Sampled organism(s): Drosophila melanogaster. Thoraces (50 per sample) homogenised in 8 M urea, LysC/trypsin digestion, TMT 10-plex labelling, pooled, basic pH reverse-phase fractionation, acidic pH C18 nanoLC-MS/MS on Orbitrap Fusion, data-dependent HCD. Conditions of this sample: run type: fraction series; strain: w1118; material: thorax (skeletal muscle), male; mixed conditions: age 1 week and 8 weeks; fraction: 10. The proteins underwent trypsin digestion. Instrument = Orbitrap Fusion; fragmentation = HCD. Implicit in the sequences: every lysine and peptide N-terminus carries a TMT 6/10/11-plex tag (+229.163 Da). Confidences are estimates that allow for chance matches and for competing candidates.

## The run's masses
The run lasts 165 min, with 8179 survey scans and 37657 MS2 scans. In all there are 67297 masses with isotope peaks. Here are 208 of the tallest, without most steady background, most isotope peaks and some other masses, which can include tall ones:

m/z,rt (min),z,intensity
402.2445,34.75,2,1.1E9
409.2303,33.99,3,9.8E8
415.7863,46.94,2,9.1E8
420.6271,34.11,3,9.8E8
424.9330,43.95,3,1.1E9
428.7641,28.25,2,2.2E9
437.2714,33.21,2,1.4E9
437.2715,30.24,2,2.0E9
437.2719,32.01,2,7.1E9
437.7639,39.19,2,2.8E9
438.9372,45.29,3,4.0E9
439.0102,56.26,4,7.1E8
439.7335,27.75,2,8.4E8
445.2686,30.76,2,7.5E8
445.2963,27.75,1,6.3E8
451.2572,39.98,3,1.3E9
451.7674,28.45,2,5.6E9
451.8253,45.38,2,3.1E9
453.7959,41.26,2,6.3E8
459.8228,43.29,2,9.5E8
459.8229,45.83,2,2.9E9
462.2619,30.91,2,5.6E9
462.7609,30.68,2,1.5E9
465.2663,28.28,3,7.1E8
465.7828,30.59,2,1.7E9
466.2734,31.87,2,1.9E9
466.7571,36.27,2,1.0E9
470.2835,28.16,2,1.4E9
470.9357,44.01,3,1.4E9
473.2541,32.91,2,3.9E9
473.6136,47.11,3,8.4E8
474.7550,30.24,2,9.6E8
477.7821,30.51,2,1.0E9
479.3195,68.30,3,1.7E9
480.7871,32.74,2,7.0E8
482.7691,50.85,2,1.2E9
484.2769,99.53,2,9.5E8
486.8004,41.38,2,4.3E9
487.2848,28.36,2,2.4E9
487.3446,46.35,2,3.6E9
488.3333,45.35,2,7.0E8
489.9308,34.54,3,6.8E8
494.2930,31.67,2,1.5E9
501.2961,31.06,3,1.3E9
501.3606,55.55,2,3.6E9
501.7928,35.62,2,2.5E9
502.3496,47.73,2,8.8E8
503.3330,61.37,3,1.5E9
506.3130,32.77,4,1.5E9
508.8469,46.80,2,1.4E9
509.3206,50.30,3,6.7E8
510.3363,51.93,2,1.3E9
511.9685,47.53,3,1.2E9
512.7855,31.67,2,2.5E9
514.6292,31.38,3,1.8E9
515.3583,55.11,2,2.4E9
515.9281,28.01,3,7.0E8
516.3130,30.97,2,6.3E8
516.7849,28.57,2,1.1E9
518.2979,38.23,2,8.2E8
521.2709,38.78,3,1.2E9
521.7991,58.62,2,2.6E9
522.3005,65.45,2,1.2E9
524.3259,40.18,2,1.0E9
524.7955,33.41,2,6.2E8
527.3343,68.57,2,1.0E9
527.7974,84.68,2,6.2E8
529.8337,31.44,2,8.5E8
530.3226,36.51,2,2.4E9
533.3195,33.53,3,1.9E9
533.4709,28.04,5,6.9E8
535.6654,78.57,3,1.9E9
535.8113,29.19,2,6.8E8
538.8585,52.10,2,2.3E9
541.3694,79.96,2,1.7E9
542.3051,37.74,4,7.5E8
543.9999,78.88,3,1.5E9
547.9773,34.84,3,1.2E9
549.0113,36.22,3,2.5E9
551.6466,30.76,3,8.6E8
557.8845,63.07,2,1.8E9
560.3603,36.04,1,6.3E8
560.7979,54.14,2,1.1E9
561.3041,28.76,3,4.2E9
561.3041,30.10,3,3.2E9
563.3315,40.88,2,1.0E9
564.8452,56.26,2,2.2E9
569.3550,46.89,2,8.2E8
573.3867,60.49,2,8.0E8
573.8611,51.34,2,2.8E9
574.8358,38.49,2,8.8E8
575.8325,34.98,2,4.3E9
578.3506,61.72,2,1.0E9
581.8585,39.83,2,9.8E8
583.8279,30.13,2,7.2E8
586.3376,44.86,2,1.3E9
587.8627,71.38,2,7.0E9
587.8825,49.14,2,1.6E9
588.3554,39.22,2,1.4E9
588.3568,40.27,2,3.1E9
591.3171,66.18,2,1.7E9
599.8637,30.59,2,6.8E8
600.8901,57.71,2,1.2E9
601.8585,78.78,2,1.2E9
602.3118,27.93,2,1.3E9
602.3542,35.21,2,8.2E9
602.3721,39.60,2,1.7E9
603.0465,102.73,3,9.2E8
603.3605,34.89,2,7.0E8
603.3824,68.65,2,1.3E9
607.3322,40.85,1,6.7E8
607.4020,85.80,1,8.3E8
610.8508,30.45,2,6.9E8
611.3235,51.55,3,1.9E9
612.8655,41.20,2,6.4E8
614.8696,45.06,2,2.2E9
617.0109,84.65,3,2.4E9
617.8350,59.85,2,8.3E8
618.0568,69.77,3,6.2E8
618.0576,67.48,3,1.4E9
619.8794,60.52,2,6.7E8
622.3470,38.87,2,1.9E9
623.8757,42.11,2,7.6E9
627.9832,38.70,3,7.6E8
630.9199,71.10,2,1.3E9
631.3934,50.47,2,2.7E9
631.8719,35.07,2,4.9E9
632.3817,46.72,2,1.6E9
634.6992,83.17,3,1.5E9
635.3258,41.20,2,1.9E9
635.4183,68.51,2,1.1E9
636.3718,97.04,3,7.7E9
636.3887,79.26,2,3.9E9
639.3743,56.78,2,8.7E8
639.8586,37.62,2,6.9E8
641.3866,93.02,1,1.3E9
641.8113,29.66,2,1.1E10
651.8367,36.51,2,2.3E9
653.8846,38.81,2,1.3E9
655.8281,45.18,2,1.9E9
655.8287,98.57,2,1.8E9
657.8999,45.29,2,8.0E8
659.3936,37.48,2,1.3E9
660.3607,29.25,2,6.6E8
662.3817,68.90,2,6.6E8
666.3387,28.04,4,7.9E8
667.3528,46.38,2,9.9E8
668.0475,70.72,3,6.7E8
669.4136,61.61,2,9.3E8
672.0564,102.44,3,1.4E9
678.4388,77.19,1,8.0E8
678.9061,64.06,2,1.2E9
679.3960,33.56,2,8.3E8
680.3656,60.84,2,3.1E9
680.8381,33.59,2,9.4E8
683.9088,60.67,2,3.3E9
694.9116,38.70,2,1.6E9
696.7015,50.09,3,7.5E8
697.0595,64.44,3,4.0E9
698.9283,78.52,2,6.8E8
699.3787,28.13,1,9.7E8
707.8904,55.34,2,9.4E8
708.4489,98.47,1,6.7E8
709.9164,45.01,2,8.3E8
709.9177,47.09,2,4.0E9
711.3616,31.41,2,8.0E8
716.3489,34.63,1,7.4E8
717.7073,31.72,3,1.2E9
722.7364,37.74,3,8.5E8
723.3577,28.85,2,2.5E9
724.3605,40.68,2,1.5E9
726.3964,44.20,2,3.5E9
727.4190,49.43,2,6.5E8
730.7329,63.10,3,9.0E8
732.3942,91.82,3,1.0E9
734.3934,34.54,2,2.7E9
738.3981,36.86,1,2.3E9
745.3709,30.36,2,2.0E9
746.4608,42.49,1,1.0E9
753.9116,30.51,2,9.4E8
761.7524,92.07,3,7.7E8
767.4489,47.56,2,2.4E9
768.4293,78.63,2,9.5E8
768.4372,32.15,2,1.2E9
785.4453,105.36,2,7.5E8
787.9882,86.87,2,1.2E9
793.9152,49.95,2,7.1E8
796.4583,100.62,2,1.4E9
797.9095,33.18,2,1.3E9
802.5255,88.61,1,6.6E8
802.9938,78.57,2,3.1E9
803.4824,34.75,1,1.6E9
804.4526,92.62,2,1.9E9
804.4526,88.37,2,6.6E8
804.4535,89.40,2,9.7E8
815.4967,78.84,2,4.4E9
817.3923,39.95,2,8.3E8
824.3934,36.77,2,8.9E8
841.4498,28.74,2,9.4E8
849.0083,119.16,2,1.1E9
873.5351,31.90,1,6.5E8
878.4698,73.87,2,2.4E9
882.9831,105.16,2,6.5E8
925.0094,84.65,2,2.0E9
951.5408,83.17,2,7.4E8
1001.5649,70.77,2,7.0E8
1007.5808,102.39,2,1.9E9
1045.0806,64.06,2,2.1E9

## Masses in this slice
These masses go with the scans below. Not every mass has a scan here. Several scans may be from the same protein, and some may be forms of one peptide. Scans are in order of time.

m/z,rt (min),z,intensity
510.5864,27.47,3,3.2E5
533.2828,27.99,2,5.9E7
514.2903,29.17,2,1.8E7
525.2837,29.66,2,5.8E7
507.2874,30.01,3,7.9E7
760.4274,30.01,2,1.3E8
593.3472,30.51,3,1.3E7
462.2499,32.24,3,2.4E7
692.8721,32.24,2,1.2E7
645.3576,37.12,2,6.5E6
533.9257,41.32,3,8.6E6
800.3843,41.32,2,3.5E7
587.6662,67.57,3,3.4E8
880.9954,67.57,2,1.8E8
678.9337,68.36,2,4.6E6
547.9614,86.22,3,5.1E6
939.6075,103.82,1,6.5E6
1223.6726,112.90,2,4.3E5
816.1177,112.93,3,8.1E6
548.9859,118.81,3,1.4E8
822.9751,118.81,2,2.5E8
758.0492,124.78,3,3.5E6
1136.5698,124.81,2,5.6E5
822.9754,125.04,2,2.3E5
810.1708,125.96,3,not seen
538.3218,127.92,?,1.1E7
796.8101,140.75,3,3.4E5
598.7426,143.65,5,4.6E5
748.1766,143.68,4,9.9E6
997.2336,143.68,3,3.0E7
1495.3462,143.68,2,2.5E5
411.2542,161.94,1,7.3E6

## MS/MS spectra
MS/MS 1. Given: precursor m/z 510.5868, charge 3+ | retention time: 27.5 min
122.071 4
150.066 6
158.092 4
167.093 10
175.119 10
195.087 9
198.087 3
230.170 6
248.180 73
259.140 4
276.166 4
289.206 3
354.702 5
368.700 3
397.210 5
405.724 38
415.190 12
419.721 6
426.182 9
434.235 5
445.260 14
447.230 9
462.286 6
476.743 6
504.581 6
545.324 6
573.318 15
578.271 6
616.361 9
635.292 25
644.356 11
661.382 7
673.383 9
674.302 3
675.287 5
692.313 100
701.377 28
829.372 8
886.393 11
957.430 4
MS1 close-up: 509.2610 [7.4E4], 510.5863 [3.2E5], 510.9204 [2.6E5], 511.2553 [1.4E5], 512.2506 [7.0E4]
Leading candidate: GASQAGHGGMGNTR, probability 99%
From: GH21596p (Dmel\CG5023, Q9I7J0)
Annotated peaks:
158.092,y1-17
167.093,internal GH-28
175.119,y1
195.087,internal GH
230.170,tag ion
259.140,y2-17
276.166,y2
415.190,y8^2
419.721,b7^2
445.260,b3
447.230,y4
476.743,b9^2
504.581,parent-18^3
545.324,a4
573.318,b4
578.271,y5
616.361,a5
635.292,y6
644.356,b5
673.383,a6
674.302,y7-18
675.287,y7-17
692.313,y7
701.377,b6
829.372,y8
886.393,y9
957.430,y10

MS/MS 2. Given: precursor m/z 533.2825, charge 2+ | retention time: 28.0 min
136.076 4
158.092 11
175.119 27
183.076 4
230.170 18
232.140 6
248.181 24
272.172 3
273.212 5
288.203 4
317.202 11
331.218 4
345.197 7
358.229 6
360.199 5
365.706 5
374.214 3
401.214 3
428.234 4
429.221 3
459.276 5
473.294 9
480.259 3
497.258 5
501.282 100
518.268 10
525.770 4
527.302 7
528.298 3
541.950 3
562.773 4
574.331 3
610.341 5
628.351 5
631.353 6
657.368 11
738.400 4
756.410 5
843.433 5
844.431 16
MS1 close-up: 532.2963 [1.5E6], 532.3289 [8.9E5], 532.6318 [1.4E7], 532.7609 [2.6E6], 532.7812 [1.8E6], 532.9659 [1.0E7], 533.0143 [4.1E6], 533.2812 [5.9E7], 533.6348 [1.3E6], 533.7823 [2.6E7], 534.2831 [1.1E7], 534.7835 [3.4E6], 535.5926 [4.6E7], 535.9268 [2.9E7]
Leading candidate: DM[Oxidation]VTQAR, probability 99%
From: BcDNA.GH08312 (Sap-r, Q9Y125)
Annotated peaks:
158.092,y1-17
175.119,y1
230.170,tag ion
317.202,a1
345.197,b1
374.214,y3
428.234,b2-64
501.282,parent-64^2
527.302,b3-64
574.331,y5
628.351,b4-64
657.368,y6-64
756.410,b5-64

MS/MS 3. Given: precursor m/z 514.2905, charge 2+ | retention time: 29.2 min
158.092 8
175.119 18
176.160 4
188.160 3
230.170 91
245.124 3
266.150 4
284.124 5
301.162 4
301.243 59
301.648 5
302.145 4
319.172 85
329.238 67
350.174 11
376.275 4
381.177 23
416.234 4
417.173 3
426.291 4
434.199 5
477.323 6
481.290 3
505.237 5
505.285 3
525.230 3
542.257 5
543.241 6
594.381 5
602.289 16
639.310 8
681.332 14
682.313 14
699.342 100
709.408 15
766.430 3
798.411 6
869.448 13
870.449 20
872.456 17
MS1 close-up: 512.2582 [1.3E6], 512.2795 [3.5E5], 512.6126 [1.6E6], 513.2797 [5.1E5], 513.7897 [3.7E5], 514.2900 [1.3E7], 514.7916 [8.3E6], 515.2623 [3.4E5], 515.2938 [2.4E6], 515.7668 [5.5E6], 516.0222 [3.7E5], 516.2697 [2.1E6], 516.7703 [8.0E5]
Leading candidate: VPPADGSR, probability 99%
From: Dihydrolipoyllysine-residue succinyltransferase component of 2-oxoglutarate dehydrogenase complex, mitochondrial (Dlst, Q9VGQ1)
Annotated peaks:
158.092,y1-17
175.119,y1
230.170,tag ion
245.124,y2-17
266.150,internal PPA
284.124,internal PAD
301.162,y3-18
301.243,a1
301.648,y6^2
302.145,y3-17
319.172,y3
329.238,b1
350.174,y7^2
381.177,internal PPAD
417.173,y4-17
426.291,b2
434.199,y4
505.237,y5
505.285,parent-18^2
525.230,internal PPADGS
594.381,b4
602.289,y6
681.332,y7-18
682.313,y7-17
699.342,y7
709.408,b5
766.430,b6

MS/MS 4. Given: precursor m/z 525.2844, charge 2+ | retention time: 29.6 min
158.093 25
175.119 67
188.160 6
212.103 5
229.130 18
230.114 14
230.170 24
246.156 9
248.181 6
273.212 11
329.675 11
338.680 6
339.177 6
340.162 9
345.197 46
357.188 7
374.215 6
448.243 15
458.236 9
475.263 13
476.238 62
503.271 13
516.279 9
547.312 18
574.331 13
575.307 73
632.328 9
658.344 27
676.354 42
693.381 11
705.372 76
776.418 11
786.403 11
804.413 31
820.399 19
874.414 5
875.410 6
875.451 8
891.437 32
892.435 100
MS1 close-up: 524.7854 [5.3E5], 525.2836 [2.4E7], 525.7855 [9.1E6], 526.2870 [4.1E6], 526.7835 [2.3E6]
Against scan 2, the neutral mass is about 16.00 Da lighter. Recurring here: scan 2's b1, y1, y3 and y5.
Leading candidate: DMVTQAR, probability 99%
From: BcDNA.GH08312 (Sap-r, Q9Y125)
Annotated peaks:
158.093,y1-17
175.119,y1
212.103,internal TQ-18
229.130,y2-17
230.114,internal TQ
230.170,tag ion
246.156,y2
345.197,b1
357.188,y3-17
374.215,y3
448.243,a2
475.263,y4
476.238,b2
516.279,parent-18^2
547.312,a3
574.331,y5
575.307,b3
658.344,b4-18
676.354,b4
705.372,y6
776.418,a5
786.403,b5-18
804.413,b5
875.451,b6

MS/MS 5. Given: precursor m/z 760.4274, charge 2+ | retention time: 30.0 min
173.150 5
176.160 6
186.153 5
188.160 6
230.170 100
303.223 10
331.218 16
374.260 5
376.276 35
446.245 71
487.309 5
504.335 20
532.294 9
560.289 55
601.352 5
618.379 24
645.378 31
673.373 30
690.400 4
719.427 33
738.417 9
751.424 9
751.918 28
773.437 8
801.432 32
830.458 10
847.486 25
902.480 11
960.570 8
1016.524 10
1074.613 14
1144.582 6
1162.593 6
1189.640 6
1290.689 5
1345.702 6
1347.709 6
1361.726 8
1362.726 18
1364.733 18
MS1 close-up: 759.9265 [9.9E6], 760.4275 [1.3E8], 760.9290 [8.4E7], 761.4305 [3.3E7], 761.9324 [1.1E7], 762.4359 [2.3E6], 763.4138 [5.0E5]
Leading candidate: TDNIQTNQK, probability 99%
From: Ergic53, isoform A (ergic53, Q9V3A8)
Annotated peaks:
230.170,tag ion
303.223,a1
331.218,b1
376.276,y1
446.245,b2
487.309,y2-17
504.335,y2
532.294,a3
560.289,b3
601.352,y3-17
618.379,y3
645.378,a4
673.373,b4
719.427,y4
751.424,parent-18^2
751.918,parent-17^2
773.437,a5
801.432,b5
830.458,y5-17
847.486,y5
902.480,b6
960.570,y6
1016.524,b7
1074.613,y7
1144.582,b8
1189.640,y8

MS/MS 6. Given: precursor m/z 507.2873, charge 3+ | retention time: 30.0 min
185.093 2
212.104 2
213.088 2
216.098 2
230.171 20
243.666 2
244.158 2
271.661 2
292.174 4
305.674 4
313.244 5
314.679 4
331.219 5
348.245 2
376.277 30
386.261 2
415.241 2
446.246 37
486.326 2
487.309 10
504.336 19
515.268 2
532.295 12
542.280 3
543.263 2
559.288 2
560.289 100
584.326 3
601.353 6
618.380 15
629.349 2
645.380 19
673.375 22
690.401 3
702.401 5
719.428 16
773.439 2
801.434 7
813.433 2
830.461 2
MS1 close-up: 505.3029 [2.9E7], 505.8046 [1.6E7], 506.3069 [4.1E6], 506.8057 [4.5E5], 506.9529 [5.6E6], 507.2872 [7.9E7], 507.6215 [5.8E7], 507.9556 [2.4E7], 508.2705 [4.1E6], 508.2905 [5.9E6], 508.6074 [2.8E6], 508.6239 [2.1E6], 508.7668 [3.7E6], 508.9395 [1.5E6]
The same neutral mass as scan 5, in a different charge state and at about the same time. The peaks in common include that scan's b2, b3, b4, b5, y1, y2, y3 and y4.
Leading candidate: TDNIQTNQK, probability 99%
From: Ergic53, isoform A (ergic53, Q9V3A8)
Annotated peaks:
216.098,internal TN
230.171,tag ion
244.158,y2-17^2
331.219,b1
376.277,y1
415.241,y5-18^2
446.246,b2
486.326,y2-18
487.309,y2-17
504.336,y2
532.295,a3
542.280,b3-18
543.263,b3-17
560.289,b3
601.353,y3-17
618.380,y3
645.380,a4
673.375,b4
702.401,y4-17
719.428,y4
773.439,a5
801.434,b5
830.461,y5-17

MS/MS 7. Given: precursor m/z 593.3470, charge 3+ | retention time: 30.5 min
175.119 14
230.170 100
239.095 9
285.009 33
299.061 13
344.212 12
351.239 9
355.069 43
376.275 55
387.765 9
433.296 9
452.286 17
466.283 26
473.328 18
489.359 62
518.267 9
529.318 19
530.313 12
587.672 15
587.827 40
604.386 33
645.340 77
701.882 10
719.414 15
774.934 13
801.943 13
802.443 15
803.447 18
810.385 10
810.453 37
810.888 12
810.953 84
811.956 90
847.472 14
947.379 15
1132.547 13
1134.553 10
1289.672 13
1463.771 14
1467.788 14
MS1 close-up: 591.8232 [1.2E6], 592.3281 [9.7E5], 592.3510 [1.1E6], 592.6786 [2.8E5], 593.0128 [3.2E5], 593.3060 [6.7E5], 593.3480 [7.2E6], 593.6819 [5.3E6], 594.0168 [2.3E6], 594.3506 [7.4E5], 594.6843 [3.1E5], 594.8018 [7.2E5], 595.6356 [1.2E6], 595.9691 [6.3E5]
Leading candidate: NKTEQDDIK, probability 99%
From: BcDNA.GH08312 (Sap-r, Q9Y125)
Annotated peaks:
230.170,tag ion
344.212,b1
351.239,b2^2
376.275,y1
466.283,b4^2
489.359,y2
530.313,b5^2
587.672,parent-17^3
587.827,b6^2
604.386,y3
645.340,b7^2
701.882,b8^2
719.414,y4
847.472,y5
1289.672,b7

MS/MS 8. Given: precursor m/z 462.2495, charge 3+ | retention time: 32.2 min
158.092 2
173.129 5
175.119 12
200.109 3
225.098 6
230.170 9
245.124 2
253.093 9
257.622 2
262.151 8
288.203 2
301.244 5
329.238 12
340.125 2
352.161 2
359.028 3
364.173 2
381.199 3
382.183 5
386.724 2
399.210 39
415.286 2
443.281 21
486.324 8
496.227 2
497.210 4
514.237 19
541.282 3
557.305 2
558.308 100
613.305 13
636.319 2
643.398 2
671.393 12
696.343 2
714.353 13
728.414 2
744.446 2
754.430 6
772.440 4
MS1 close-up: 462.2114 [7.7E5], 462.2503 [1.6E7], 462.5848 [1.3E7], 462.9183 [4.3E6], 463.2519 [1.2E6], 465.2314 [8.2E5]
Leading candidate: VNDLTVDHSR, probability 99%
From: Staphylococcal nuclease domain-containing protein 1 (Tudor-SN, Q9W0S7)
Annotated peaks:
158.092,y1-17
175.119,y1
200.109,y3^2
225.098,internal HS
230.170,tag ion
245.124,y2-17
253.093,internal DH
257.622,y4^2
262.151,y2
301.244,a1
329.238,b1
340.125,internal DHS
352.161,internal VDH
381.199,y3-18
382.183,y3-17
399.210,y3
415.286,a2
443.281,b2
496.227,y4-18
497.210,y4-17
514.237,y4
541.282,b3-17
558.308,b3
613.305,y5
643.398,a4
671.393,b4
696.343,y6-18
714.353,y6
744.446,a5
754.430,b5-18
772.440,b5

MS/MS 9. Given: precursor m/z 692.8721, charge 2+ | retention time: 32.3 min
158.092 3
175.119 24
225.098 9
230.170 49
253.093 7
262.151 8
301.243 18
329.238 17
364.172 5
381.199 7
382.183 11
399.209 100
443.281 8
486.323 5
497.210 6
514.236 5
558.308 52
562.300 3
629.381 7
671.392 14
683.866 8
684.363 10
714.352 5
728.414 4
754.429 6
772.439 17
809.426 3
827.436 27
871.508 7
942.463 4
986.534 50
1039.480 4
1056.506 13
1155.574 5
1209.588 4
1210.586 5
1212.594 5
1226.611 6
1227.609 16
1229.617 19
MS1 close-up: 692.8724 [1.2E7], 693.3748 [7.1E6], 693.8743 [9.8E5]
The same neutral mass as scan 8, in a different charge state and at about the same time. Recurring here: scan 8's b3, b4, b5, y1, y2, y3, y4 and y6.
Leading candidate: VNDLTVDHSR, probability 99%
From: Staphylococcal nuclease domain-containing protein 1 (Tudor-SN, Q9W0S7)
Annotated peaks:
158.092,y1-17
175.119,y1
225.098,internal HS
230.170,tag ion
253.093,internal DH
262.151,y2
301.243,a1
329.238,b1
381.199,y3-18
382.183,y3-17
399.209,y3
443.281,b2
497.210,y4-17
514.236,y4
558.308,b3
562.300,b8^2
671.392,b4
683.866,parent-18^2
684.363,parent-17^2
714.352,y6
754.429,b5-18
772.439,b5
809.426,y7-18
827.436,y7
871.508,b6
942.463,y8
986.534,b7
1039.480,y9-17
1056.506,y9

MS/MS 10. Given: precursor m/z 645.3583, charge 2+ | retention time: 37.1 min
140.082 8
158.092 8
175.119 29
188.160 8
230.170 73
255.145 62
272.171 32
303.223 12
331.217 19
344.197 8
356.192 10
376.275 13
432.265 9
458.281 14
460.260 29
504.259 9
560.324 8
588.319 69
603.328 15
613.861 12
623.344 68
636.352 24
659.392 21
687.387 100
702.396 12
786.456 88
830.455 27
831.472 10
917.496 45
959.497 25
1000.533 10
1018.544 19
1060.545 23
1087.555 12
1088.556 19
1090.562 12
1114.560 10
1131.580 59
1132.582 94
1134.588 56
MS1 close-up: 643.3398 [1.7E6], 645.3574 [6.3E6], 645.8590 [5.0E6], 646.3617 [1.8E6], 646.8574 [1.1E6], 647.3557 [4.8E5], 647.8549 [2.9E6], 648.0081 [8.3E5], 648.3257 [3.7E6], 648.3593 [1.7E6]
Leading candidate: TEQVVMTPR, probability 99%
From: Uncharacterized protein, isoform G (Dmel\CG12065, A0A6H2EDG9)
Annotated peaks:
158.092,y1-17
175.119,y1
230.170,tag ion
255.145,y2-17
272.171,y2
303.223,a1
331.217,b1
356.192,y3-17
432.265,a2
460.260,b2
504.259,y4
560.324,a3
588.319,b3
603.328,y5
636.352,parent-18^2
659.392,a4
687.387,b4
702.396,y6
786.456,b5
830.455,y7
917.496,b6
959.497,y8
1000.533,b7-18
1018.544,b7

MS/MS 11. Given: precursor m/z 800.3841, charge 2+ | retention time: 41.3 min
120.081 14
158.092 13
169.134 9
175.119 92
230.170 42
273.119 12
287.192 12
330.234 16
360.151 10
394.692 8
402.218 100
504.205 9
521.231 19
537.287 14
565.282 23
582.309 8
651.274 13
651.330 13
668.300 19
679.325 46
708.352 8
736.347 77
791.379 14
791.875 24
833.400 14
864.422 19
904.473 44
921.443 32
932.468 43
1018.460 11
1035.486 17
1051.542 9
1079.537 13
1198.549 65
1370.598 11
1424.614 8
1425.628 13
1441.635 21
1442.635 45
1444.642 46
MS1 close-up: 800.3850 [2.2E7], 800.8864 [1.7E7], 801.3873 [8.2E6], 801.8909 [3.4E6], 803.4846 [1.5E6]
Leading candidate: GDYNGPVFGSSDR, probability 99%
From: Ergic53, isoform A (ergic53, Q9V3A8)
Annotated peaks:
120.081,imm(F)
158.092,y1-17
175.119,y1
230.170,tag ion
273.119,y2-17
287.192,b1
360.151,y3-17
402.218,b2
504.205,y5-17
521.231,y5
537.287,a3
565.282,b3
651.274,y6-17
651.330,a4
668.300,y6
679.325,b4
708.352,a5
736.347,b5
791.379,parent-18^2
791.875,parent-17^2
833.400,b6
864.422,y8
904.473,a7
921.443,y9
932.468,b7
1018.460,y10-17
1035.486,y10
1051.542,a8
1079.537,b8
1198.549,y11

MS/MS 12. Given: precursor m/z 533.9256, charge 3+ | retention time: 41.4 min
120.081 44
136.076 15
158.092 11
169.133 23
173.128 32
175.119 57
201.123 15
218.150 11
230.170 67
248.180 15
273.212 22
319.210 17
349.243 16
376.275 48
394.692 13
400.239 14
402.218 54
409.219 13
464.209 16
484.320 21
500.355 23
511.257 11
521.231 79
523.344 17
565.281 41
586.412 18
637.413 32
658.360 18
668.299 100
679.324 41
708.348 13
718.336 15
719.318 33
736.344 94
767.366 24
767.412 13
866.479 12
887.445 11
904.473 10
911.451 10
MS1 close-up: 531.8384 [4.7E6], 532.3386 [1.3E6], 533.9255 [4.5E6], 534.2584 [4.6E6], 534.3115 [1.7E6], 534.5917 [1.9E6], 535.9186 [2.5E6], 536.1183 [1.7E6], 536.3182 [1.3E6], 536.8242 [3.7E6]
Same neutral mass as scan 11, in a different charge state and at about the same time. Shared peaks include that scan's b2, b3, b4, b5, y1, y5 and y6.
Leading candidate: GDYNGPVFGSSDR, probability 99%
From: Ergic53, isoform A (ergic53, Q9V3A8)
Annotated peaks:
120.081,imm(F)
136.076,imm(Y)
158.092,y1-17
175.119,y1
230.170,tag ion
402.218,b2
464.209,y4
521.231,y5
565.281,b3
668.299,y6
679.324,b4
708.348,a5
718.336,b5-18
719.318,b5-17
736.344,b5
767.366,y7

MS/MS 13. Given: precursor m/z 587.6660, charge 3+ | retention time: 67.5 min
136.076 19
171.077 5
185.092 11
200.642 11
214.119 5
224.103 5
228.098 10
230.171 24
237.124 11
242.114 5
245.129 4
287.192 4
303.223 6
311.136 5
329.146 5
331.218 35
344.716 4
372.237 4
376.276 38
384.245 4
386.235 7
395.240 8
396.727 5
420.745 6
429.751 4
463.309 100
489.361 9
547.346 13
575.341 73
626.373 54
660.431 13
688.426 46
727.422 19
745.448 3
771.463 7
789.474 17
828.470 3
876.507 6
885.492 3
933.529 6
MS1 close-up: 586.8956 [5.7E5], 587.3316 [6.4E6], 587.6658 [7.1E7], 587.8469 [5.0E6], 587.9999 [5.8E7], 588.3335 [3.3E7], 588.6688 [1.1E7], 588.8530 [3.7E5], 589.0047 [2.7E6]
Leading candidate: TPFLTSGTTYSK, probability 99%
From: acetyl-CoA C-acyltransferase (Mtpbeta, O77466)
Annotated peaks:
136.076,imm(Y)
230.171,tag ion
245.129,internal PF
303.223,a1
331.218,b1
376.276,y1
463.309,y2
547.346,a3
575.341,b3
626.373,y3
660.431,a4
688.426,b4
727.422,y4
771.463,b5-18
789.474,b5
828.470,y5
876.507,b6
885.492,y6
933.529,b7

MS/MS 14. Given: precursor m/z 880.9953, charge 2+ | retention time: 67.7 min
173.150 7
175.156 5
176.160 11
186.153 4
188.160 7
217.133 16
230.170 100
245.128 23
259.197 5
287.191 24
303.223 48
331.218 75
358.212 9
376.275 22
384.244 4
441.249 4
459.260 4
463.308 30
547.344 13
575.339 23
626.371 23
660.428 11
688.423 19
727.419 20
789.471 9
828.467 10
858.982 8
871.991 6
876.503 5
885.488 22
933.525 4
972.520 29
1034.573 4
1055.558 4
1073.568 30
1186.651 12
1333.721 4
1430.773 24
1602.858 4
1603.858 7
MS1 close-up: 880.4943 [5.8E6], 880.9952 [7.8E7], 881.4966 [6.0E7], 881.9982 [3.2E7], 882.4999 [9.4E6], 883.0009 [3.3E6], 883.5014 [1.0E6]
Same neutral mass as scan 13, in a different charge state and at about the same time. Shared peaks include that scan's b6, b7, y1, y2, y3, y4, y5 and y6.
Leading candidate: TPFLTSGTTYSK, probability 99%
From: acetyl-CoA C-acyltransferase (Mtpbeta, O77466)
Annotated peaks:
217.133,internal PF-28
230.170,tag ion
245.128,internal PF
303.223,a1
331.218,b1
358.212,internal PFL
376.275,y1
459.260,internal PFLT
463.308,y2
547.344,a3
575.339,b3
626.371,y3
660.428,a4
688.423,b4
727.419,y4
789.471,b5
828.467,y5
871.991,parent-18^2
876.503,b6
885.488,y6
933.525,b7
972.520,y7
1034.573,b8
1055.558,y8-18
1073.568,y8
1186.651,y9
1333.721,y10
1430.773,y11

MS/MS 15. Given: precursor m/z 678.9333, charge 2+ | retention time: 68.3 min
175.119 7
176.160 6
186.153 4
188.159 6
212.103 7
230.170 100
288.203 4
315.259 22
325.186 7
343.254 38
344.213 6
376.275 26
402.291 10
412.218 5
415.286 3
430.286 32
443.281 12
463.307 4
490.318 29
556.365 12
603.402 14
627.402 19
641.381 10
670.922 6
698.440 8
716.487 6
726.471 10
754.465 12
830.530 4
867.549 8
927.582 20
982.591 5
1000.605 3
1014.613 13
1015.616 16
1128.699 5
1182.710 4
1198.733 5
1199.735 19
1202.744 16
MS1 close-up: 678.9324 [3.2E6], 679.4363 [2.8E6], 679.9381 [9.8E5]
Leading candidate: LSPNLINK, probability 99%
From: Dosage compensation regulator mle (mle, P24785)
Annotated peaks:
212.103,internal PN
230.170,tag ion
315.259,a1
325.186,internal PNL
343.254,b1
376.275,y1
402.291,a2
412.218,internal SPNL
430.286,b2
490.318,y2
603.402,y3
641.381,b4
716.487,y4
726.471,a5
754.465,b5
830.530,y5
867.549,b6
927.582,y6
1014.613,y7
1015.616,y7 13C

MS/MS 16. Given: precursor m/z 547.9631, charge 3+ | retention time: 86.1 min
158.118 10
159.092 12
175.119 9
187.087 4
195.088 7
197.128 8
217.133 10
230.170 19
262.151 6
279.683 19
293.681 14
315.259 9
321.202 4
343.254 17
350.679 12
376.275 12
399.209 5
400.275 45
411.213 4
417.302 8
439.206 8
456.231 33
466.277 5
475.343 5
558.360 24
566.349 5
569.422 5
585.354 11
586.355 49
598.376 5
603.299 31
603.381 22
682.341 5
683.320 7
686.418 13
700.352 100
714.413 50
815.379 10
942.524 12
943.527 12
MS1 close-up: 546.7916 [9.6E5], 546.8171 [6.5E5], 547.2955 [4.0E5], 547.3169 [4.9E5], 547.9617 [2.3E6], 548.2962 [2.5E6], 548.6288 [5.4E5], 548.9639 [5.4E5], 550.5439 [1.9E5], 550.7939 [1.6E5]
Leading candidate: IGWQIDPFGHSR, probability 99%
From: Alpha-mannosidase (CG9468-RA, T2GG67)
Annotated peaks:
159.092,imm(W)
175.119,y1
195.088,internal GH
230.170,tag ion
262.151,y2
315.259,a1
343.254,b1
350.679,y6^2
399.209,y3
400.275,b2
439.206,y4-17
456.231,y4
558.360,a3
586.355,b3
603.299,y5
682.341,y6-18
683.320,y6-17
686.418,a4
700.352,y6
714.413,b4
815.379,y7
942.524,b6
943.527,b6 13C

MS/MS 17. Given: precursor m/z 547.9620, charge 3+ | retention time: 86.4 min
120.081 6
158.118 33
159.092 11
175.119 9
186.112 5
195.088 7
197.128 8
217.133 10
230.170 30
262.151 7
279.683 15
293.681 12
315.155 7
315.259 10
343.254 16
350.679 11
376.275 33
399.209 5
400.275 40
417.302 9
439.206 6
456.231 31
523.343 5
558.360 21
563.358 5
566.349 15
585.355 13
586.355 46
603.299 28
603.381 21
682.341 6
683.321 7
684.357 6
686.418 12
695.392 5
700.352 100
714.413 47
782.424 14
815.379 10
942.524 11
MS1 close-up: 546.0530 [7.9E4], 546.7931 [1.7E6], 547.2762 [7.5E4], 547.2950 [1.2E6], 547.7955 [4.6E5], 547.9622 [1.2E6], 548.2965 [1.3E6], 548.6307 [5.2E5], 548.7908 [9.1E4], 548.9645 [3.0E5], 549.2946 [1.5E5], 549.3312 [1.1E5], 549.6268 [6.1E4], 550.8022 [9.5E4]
Same precursor as scan 16 and at about the same time. Shared peaks include scan 16's y1, y2, y3, y4, y5, y6, y6^2 and y7.
Leading candidate: IGWQIDPFGHSR, probability 99%
From: Alpha-mannosidase (CG9468-RA, T2GG67)
Annotated peaks:
120.081,imm(F)
159.092,imm(W)
175.119,y1
195.088,internal GH
230.170,tag ion
262.151,y2
315.259,a1
343.254,b1
350.679,y6^2
399.209,y3
400.275,b2
439.206,y4-17
456.231,y4
558.360,a3
586.355,b3
603.299,y5
682.341,y6-18
683.321,y6-17
686.418,a4
700.352,y6
714.413,b4
815.379,y7
942.524,b6

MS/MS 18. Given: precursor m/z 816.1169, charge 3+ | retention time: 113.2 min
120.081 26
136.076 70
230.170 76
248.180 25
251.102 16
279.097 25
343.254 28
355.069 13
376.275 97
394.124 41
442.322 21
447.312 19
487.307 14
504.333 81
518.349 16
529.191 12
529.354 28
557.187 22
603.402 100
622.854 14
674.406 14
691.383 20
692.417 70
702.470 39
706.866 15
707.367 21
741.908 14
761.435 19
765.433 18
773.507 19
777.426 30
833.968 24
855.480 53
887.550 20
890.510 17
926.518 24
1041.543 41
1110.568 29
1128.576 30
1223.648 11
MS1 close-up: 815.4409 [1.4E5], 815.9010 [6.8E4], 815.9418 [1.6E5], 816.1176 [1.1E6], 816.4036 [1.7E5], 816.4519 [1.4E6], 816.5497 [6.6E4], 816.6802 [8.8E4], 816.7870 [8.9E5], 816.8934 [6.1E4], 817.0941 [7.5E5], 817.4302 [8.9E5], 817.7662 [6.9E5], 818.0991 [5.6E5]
Leading candidate: IVSYYADSINGFNAVVQK, probability 99%
From: Cuticular protein 64Ad (Cpr64Ad, Q9VZF9)
Annotated peaks:
120.081,imm(F)
136.076,imm(Y)
230.170,tag ion
251.102,internal SY
343.254,b1
376.275,y1
442.322,b2
487.307,y2-17
504.333,y2
529.354,b3
603.402,y3
674.406,b4-18
692.417,b4
702.470,y4
773.507,y5
855.480,b5
887.550,y6
926.518,b6
1041.543,b7
1110.568,b8-18
1128.576,b8
1223.648,b9-18

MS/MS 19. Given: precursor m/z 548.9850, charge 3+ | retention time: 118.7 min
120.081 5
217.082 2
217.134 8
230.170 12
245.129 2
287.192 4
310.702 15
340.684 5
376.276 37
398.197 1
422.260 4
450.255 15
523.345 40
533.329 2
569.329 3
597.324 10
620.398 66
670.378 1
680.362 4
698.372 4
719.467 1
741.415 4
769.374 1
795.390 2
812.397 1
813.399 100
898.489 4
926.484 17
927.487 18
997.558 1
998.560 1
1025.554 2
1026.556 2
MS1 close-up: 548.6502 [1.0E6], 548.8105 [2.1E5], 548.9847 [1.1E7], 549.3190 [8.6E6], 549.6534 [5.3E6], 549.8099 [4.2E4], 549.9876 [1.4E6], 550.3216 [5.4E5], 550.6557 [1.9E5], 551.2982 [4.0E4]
Leading candidate: GYFTDLVPFK, probability 99%
From: acetyl-CoA C-acyltransferase (Mtpbeta, O77466)
Annotated peaks:
120.081,imm(F)
217.082,internal TD
217.134,internal PF-28
230.170,tag ion
245.129,internal PF
287.192,b1
310.702,y3^2
376.276,y1
422.260,a2
450.255,b2
523.345,y2
569.329,a3
597.324,b3
620.398,y3
670.378,a4
680.362,b4-18
698.372,b4
719.467,y4
795.390,b5-18
813.399,b5
898.489,a6
926.484,b6
927.487,b6 13C
997.558,a7
998.560,a7 13C
1025.554,b7

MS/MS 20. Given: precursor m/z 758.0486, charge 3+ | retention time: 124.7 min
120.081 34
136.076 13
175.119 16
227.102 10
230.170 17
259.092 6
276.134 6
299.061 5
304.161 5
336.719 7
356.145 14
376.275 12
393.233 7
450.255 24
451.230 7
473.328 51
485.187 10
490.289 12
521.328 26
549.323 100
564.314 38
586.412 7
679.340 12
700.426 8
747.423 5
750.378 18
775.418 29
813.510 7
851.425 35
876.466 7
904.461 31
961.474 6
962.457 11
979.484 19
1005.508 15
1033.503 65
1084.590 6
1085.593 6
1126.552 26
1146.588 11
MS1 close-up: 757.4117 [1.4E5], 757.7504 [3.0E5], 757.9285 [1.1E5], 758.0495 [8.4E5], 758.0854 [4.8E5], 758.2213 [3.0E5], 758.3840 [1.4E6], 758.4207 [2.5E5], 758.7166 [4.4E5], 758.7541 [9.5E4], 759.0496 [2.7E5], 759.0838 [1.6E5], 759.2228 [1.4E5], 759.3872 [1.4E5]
Leading candidate: YGVPEEEIFQTADLFER, probability 99%
From: GH21596p (Dmel\CG5023, Q9I7J0)
Annotated peaks:
120.081,imm(F)
136.076,imm(Y)
175.119,y1
227.102,internal PE
230.170,tag ion
259.092,internal EE
276.134,internal FQ
304.161,y2
356.145,internal PEE
393.233,b1
450.255,b2
451.230,y3
485.187,internal PEEE
521.328,a3
549.323,b3
564.314,y4
679.340,y5
747.423,a5
750.378,y6
775.418,b5
851.425,y7
876.466,a6
904.461,b6
961.474,y8-18
962.457,y8-17
979.484,y8
1005.508,a7
1033.503,b7
1126.552,y9
1146.588,b8

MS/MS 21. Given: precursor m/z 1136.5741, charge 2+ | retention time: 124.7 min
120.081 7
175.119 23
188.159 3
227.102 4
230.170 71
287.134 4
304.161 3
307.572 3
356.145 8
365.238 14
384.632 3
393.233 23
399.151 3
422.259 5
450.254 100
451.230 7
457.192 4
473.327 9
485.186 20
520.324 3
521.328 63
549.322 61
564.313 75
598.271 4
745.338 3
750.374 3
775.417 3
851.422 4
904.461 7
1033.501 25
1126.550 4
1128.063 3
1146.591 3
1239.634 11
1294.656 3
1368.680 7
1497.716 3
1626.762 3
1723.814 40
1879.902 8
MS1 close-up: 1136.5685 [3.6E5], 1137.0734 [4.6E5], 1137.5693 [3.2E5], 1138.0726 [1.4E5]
Same neutral mass as scan 20, at another charge and at about the same time. Recurring here: scan 20's b8, y1, y2, y3, y4, y6, y7 and y9.
Leading candidate: YGVPEEEIFQTADLFER, probability 99%
From: GH21596p (Dmel\CG5023, Q9I7J0)
Annotated peaks:
120.081,imm(F)
175.119,y1
227.102,internal PE
230.170,tag ion
287.134,y2-17
304.161,y2
356.145,internal PEE
365.238,a1
393.233,b1
422.259,a2
450.254,b2
451.230,y3
485.186,internal PEEE
521.328,a3
549.322,b3
564.313,y4
598.271,internal PEEEI
745.338,internal PEEEIF
750.374,y6
775.417,b5
851.422,y7
904.461,b6
1033.501,b7
1126.550,y9
1128.063,parent-17^2
1146.591,b8
1239.634,y10
1368.680,y11
1497.716,y12
1626.762,y13
1723.814,y14
1879.902,y16

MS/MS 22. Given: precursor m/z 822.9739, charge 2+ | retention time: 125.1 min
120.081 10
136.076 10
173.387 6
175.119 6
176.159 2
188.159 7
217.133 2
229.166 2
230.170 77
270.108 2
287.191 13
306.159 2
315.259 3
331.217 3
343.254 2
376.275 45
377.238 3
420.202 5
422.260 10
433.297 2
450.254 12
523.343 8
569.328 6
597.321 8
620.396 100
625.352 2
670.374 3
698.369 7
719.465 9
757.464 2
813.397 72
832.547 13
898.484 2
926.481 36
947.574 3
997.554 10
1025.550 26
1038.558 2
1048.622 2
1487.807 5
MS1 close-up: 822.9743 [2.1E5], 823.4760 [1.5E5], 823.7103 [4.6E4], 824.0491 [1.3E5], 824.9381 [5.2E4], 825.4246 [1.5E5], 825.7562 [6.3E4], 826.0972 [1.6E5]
Same neutral mass as scan 19, in a different charge state, but 6 min later. Recurring here: scan 19's b4, b5, b6, b7, y1, y2, y3 and y4.
Leading candidate: GYFTDLVPFK, probability 99%
From: acetyl-CoA C-acyltransferase (Mtpbeta, O77466)
Annotated peaks:
120.081,imm(F)
136.076,imm(Y)
230.170,tag ion
287.191,b1
376.275,y1
422.260,a2
450.254,b2
523.343,y2
569.328,a3
597.321,b3
620.396,y3
670.374,a4
698.369,b4
719.465,y4
813.397,b5
832.547,y5
898.484,a6
926.481,b6
947.574,y6
997.554,a7
1025.550,b7
1048.622,y7

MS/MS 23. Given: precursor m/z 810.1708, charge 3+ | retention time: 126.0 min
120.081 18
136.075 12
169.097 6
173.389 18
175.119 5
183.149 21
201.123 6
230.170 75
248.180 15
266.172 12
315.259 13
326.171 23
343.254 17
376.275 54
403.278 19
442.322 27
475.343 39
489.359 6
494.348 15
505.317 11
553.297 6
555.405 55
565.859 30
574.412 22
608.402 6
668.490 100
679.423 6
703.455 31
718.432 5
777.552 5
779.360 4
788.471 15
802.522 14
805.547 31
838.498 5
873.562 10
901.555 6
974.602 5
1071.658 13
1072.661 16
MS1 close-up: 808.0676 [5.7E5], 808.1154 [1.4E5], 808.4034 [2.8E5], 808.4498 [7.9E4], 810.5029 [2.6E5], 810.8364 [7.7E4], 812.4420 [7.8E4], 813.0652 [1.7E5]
Leading candidate: LVIIHPIDINPTAVEVVK, probability 99%
From: Serine-rich adhesin for platelets (Dmel\CG6040, Q9VE02)
Annotated peaks:
230.170,tag ion
315.259,a1
326.171,internal PID
343.254,b1
376.275,y1
403.278,b5^2
442.322,b2
475.343,y2
553.297,internal PIDIN
555.405,b3
565.859,b8^2
574.412,y3
668.490,b4
679.423,b10^2
703.455,y4
777.552,a5
802.522,y5
805.547,b5
873.562,y6
974.602,y7
1071.658,y8
1072.661,y8 13C

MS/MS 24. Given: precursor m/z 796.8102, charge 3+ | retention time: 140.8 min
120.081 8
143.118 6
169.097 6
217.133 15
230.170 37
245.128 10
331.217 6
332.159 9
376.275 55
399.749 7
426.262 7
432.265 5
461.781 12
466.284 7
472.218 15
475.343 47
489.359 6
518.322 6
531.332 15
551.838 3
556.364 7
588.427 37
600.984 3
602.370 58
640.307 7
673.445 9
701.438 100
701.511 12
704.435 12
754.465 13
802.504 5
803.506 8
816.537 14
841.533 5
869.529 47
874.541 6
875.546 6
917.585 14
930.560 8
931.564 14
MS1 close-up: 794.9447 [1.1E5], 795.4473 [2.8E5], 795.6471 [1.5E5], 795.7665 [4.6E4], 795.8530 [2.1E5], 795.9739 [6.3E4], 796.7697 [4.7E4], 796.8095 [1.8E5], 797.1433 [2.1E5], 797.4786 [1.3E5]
Leading candidate: TTVAVPAPFSGTLTDILVK, probability 99%
From: Dihydrolipoyllysine-residue succinyltransferase component of 2-oxoglutarate dehydrogenase complex, mitochondrial (Dlst, Q9VGQ1)
Annotated peaks:
120.081,imm(F)
169.097,internal PA
217.133,internal PF-28
230.170,tag ion
245.128,internal PF
331.217,b1
332.159,internal PFS
376.275,y1
432.265,b2
475.343,y2
531.332,b3
588.427,y3
602.370,b4
673.445,a5
701.438,b5
701.511,y4
816.537,y5
841.533,a7
869.529,b7
917.585,y6

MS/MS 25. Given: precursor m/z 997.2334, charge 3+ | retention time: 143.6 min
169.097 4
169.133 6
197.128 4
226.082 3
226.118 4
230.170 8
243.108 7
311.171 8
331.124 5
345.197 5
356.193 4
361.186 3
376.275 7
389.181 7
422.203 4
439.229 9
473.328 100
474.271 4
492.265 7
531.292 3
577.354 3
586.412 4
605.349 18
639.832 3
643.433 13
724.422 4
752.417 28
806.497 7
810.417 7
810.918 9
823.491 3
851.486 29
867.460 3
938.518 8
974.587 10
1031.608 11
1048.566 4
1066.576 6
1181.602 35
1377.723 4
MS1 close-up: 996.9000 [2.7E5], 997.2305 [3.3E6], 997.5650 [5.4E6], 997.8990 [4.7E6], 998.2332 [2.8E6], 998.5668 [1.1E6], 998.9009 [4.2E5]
Leading candidate: DFLFVSQDPVNQLLLGPAYGIPK, probability 99%
From: acetyl-CoA C-acyltransferase (Mtpbeta, O77466)
Annotated peaks:
169.097,internal PA
169.133,internal PV-28
197.128,internal PV
226.118,internal GPA
230.170,tag ion
243.108,internal NQ
311.171,internal PVN
331.124,internal SQD
345.197,b1
356.193,internal NQL
376.275,y1
389.181,internal GPAY
439.229,internal PVNQ
473.328,y2
492.265,b2
577.354,a3
586.412,y3
605.349,b3
643.433,y4
724.422,a4
752.417,b4
806.497,y5
823.491,a5
851.486,b5
938.518,b6
974.587,y7
1031.608,y8
1048.566,b7-18
1066.576,b7
1181.602,b8
1377.723,b10

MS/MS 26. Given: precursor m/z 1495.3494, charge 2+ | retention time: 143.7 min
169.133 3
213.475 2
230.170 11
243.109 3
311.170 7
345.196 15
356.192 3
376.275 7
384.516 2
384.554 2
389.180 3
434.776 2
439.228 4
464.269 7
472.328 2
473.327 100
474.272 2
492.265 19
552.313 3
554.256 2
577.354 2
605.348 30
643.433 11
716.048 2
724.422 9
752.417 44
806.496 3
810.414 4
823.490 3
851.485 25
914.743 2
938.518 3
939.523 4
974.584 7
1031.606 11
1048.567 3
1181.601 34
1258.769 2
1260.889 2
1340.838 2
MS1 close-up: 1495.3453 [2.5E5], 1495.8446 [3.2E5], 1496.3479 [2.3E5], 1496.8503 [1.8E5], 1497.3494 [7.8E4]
The same neutral mass as scan 25, at another charge and at about the same time. The peaks in common include scan 25's b6, b8, y1, y2, y4, y5, y7 and y8.
Leading candidate: DFLFVSQDPVNQLLLGPAYGIPK, probability 99%
From: acetyl-CoA C-acyltransferase (Mtpbeta, O77466)
Annotated peaks:
230.170,tag ion
243.109,internal NQ
311.170,internal PVN
345.196,b1
356.192,internal NQL
376.275,y1
389.180,internal GPAY
439.228,internal PVNQ
464.269,a2
473.327,y2
492.265,b2
552.313,internal PVNQL
577.354,a3
605.348,b3
643.433,y4
724.422,a4
752.417,b4
806.496,y5
823.490,a5
851.485,b5
938.518,b6
974.584,y7
1031.606,y8
1048.567,b7-18
1181.601,b8

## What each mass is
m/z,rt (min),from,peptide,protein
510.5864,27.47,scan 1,GASQAGHGGMGNTR,GH21596p (Q9I7J0)
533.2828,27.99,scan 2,DM[Oxidation]VTQAR,Sap-r
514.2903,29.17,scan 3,VPPADGSR,Dlst
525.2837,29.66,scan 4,DMVTQAR,Sap-r
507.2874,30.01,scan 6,TDNIQTNQK,ergic53
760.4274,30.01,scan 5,TDNIQTNQK,ergic53
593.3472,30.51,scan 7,NKTEQDDIK,Sap-r
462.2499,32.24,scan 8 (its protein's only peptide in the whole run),VNDLTVDHSR,Tudor-SN (rests on one peptide)
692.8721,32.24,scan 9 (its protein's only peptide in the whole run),VNDLTVDHSR,Tudor-SN (rests on one peptide)
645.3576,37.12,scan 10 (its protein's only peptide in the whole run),TEQVVMTPR,"Uncharacterized protein, isoform G (A0A6H2EDG9) (rests on one peptide)"
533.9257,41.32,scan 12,GDYNGPVFGSSDR,ergic53
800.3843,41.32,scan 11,GDYNGPVFGSSDR,ergic53
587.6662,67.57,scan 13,TPFLTSGTTYSK,Mtpbeta
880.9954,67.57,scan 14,TPFLTSGTTYSK,Mtpbeta
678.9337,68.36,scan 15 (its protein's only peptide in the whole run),LSPNLINK,mle (rests on one peptide)
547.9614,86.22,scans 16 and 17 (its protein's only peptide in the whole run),IGWQIDPFGHSR,Alpha-mannosidase (T2GG67) (rests on one peptide)
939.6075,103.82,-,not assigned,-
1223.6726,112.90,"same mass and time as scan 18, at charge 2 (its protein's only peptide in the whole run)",IVSYYADSINGFNAVVQK,Cpr64Ad (rests on one peptide)
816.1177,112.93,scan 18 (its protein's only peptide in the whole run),IVSYYADSINGFNAVVQK,Cpr64Ad (rests on one peptide)
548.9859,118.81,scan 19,GYFTDLVPFK,Mtpbeta
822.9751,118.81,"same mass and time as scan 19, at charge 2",GYFTDLVPFK,Mtpbeta
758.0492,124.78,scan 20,YGVPEEEIFQTADLFER,GH21596p (Q9I7J0)
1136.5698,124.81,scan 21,YGVPEEEIFQTADLFER,GH21596p (Q9I7J0)
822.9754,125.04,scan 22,GYFTDLVPFK,Mtpbeta
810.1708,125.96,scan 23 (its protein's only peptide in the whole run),LVIIHPIDINPTAVEVVK,Serine-rich adhesin for platelets (Q9VE02) (rests on one peptide)
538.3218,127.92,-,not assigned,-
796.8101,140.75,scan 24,TTVAVPAPFSGTLTDILVK,Dlst
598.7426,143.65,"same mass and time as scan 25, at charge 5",DFLFVSQDPVNQLLLGPAYGIPK,Mtpbeta
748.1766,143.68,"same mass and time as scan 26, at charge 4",DFLFVSQDPVNQLLLGPAYGIPK,Mtpbeta
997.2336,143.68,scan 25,DFLFVSQDPVNQLLLGPAYGIPK,Mtpbeta
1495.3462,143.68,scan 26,DFLFVSQDPVNQLLLGPAYGIPK,Mtpbeta
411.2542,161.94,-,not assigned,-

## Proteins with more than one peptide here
- Scans 1, 20 and 21: 2 peptides of GH21596p (Dmel\CG5023, Q9I7J0). These scans cover residues 77-93 and 154-167 of its 169 residues.
- Scans 2, 4 and 7: 2 peptides of BcDNA.GH08312 (Sap-r, Q9Y125). These scans cover residues 77-83 and 793-801 of its 953 residues.
- Scans 3 and 24: 2 peptides of Dihydrolipoyllysine-residue succinyltransferase component of 2-oxoglutarate dehydrogenase complex, mitochondrial (Dlst, Q9VGQ1). These scans cover residues 117-135 and 224-231 of its 468 residues.
- Scans 5, 6, 11 and 12: 2 peptides of Ergic53, isoform A (ergic53, Q9V3A8). These scans cover residues 121-133 and 413-421 of its 512 residues.
- Scans 13, 14, 19, 22, 25 and 26: 3 peptides of acetyl-CoA C-acyltransferase (Mtpbeta, O77466). These scans cover residues 52-63, 249-258 and 330-352 of its 469 residues.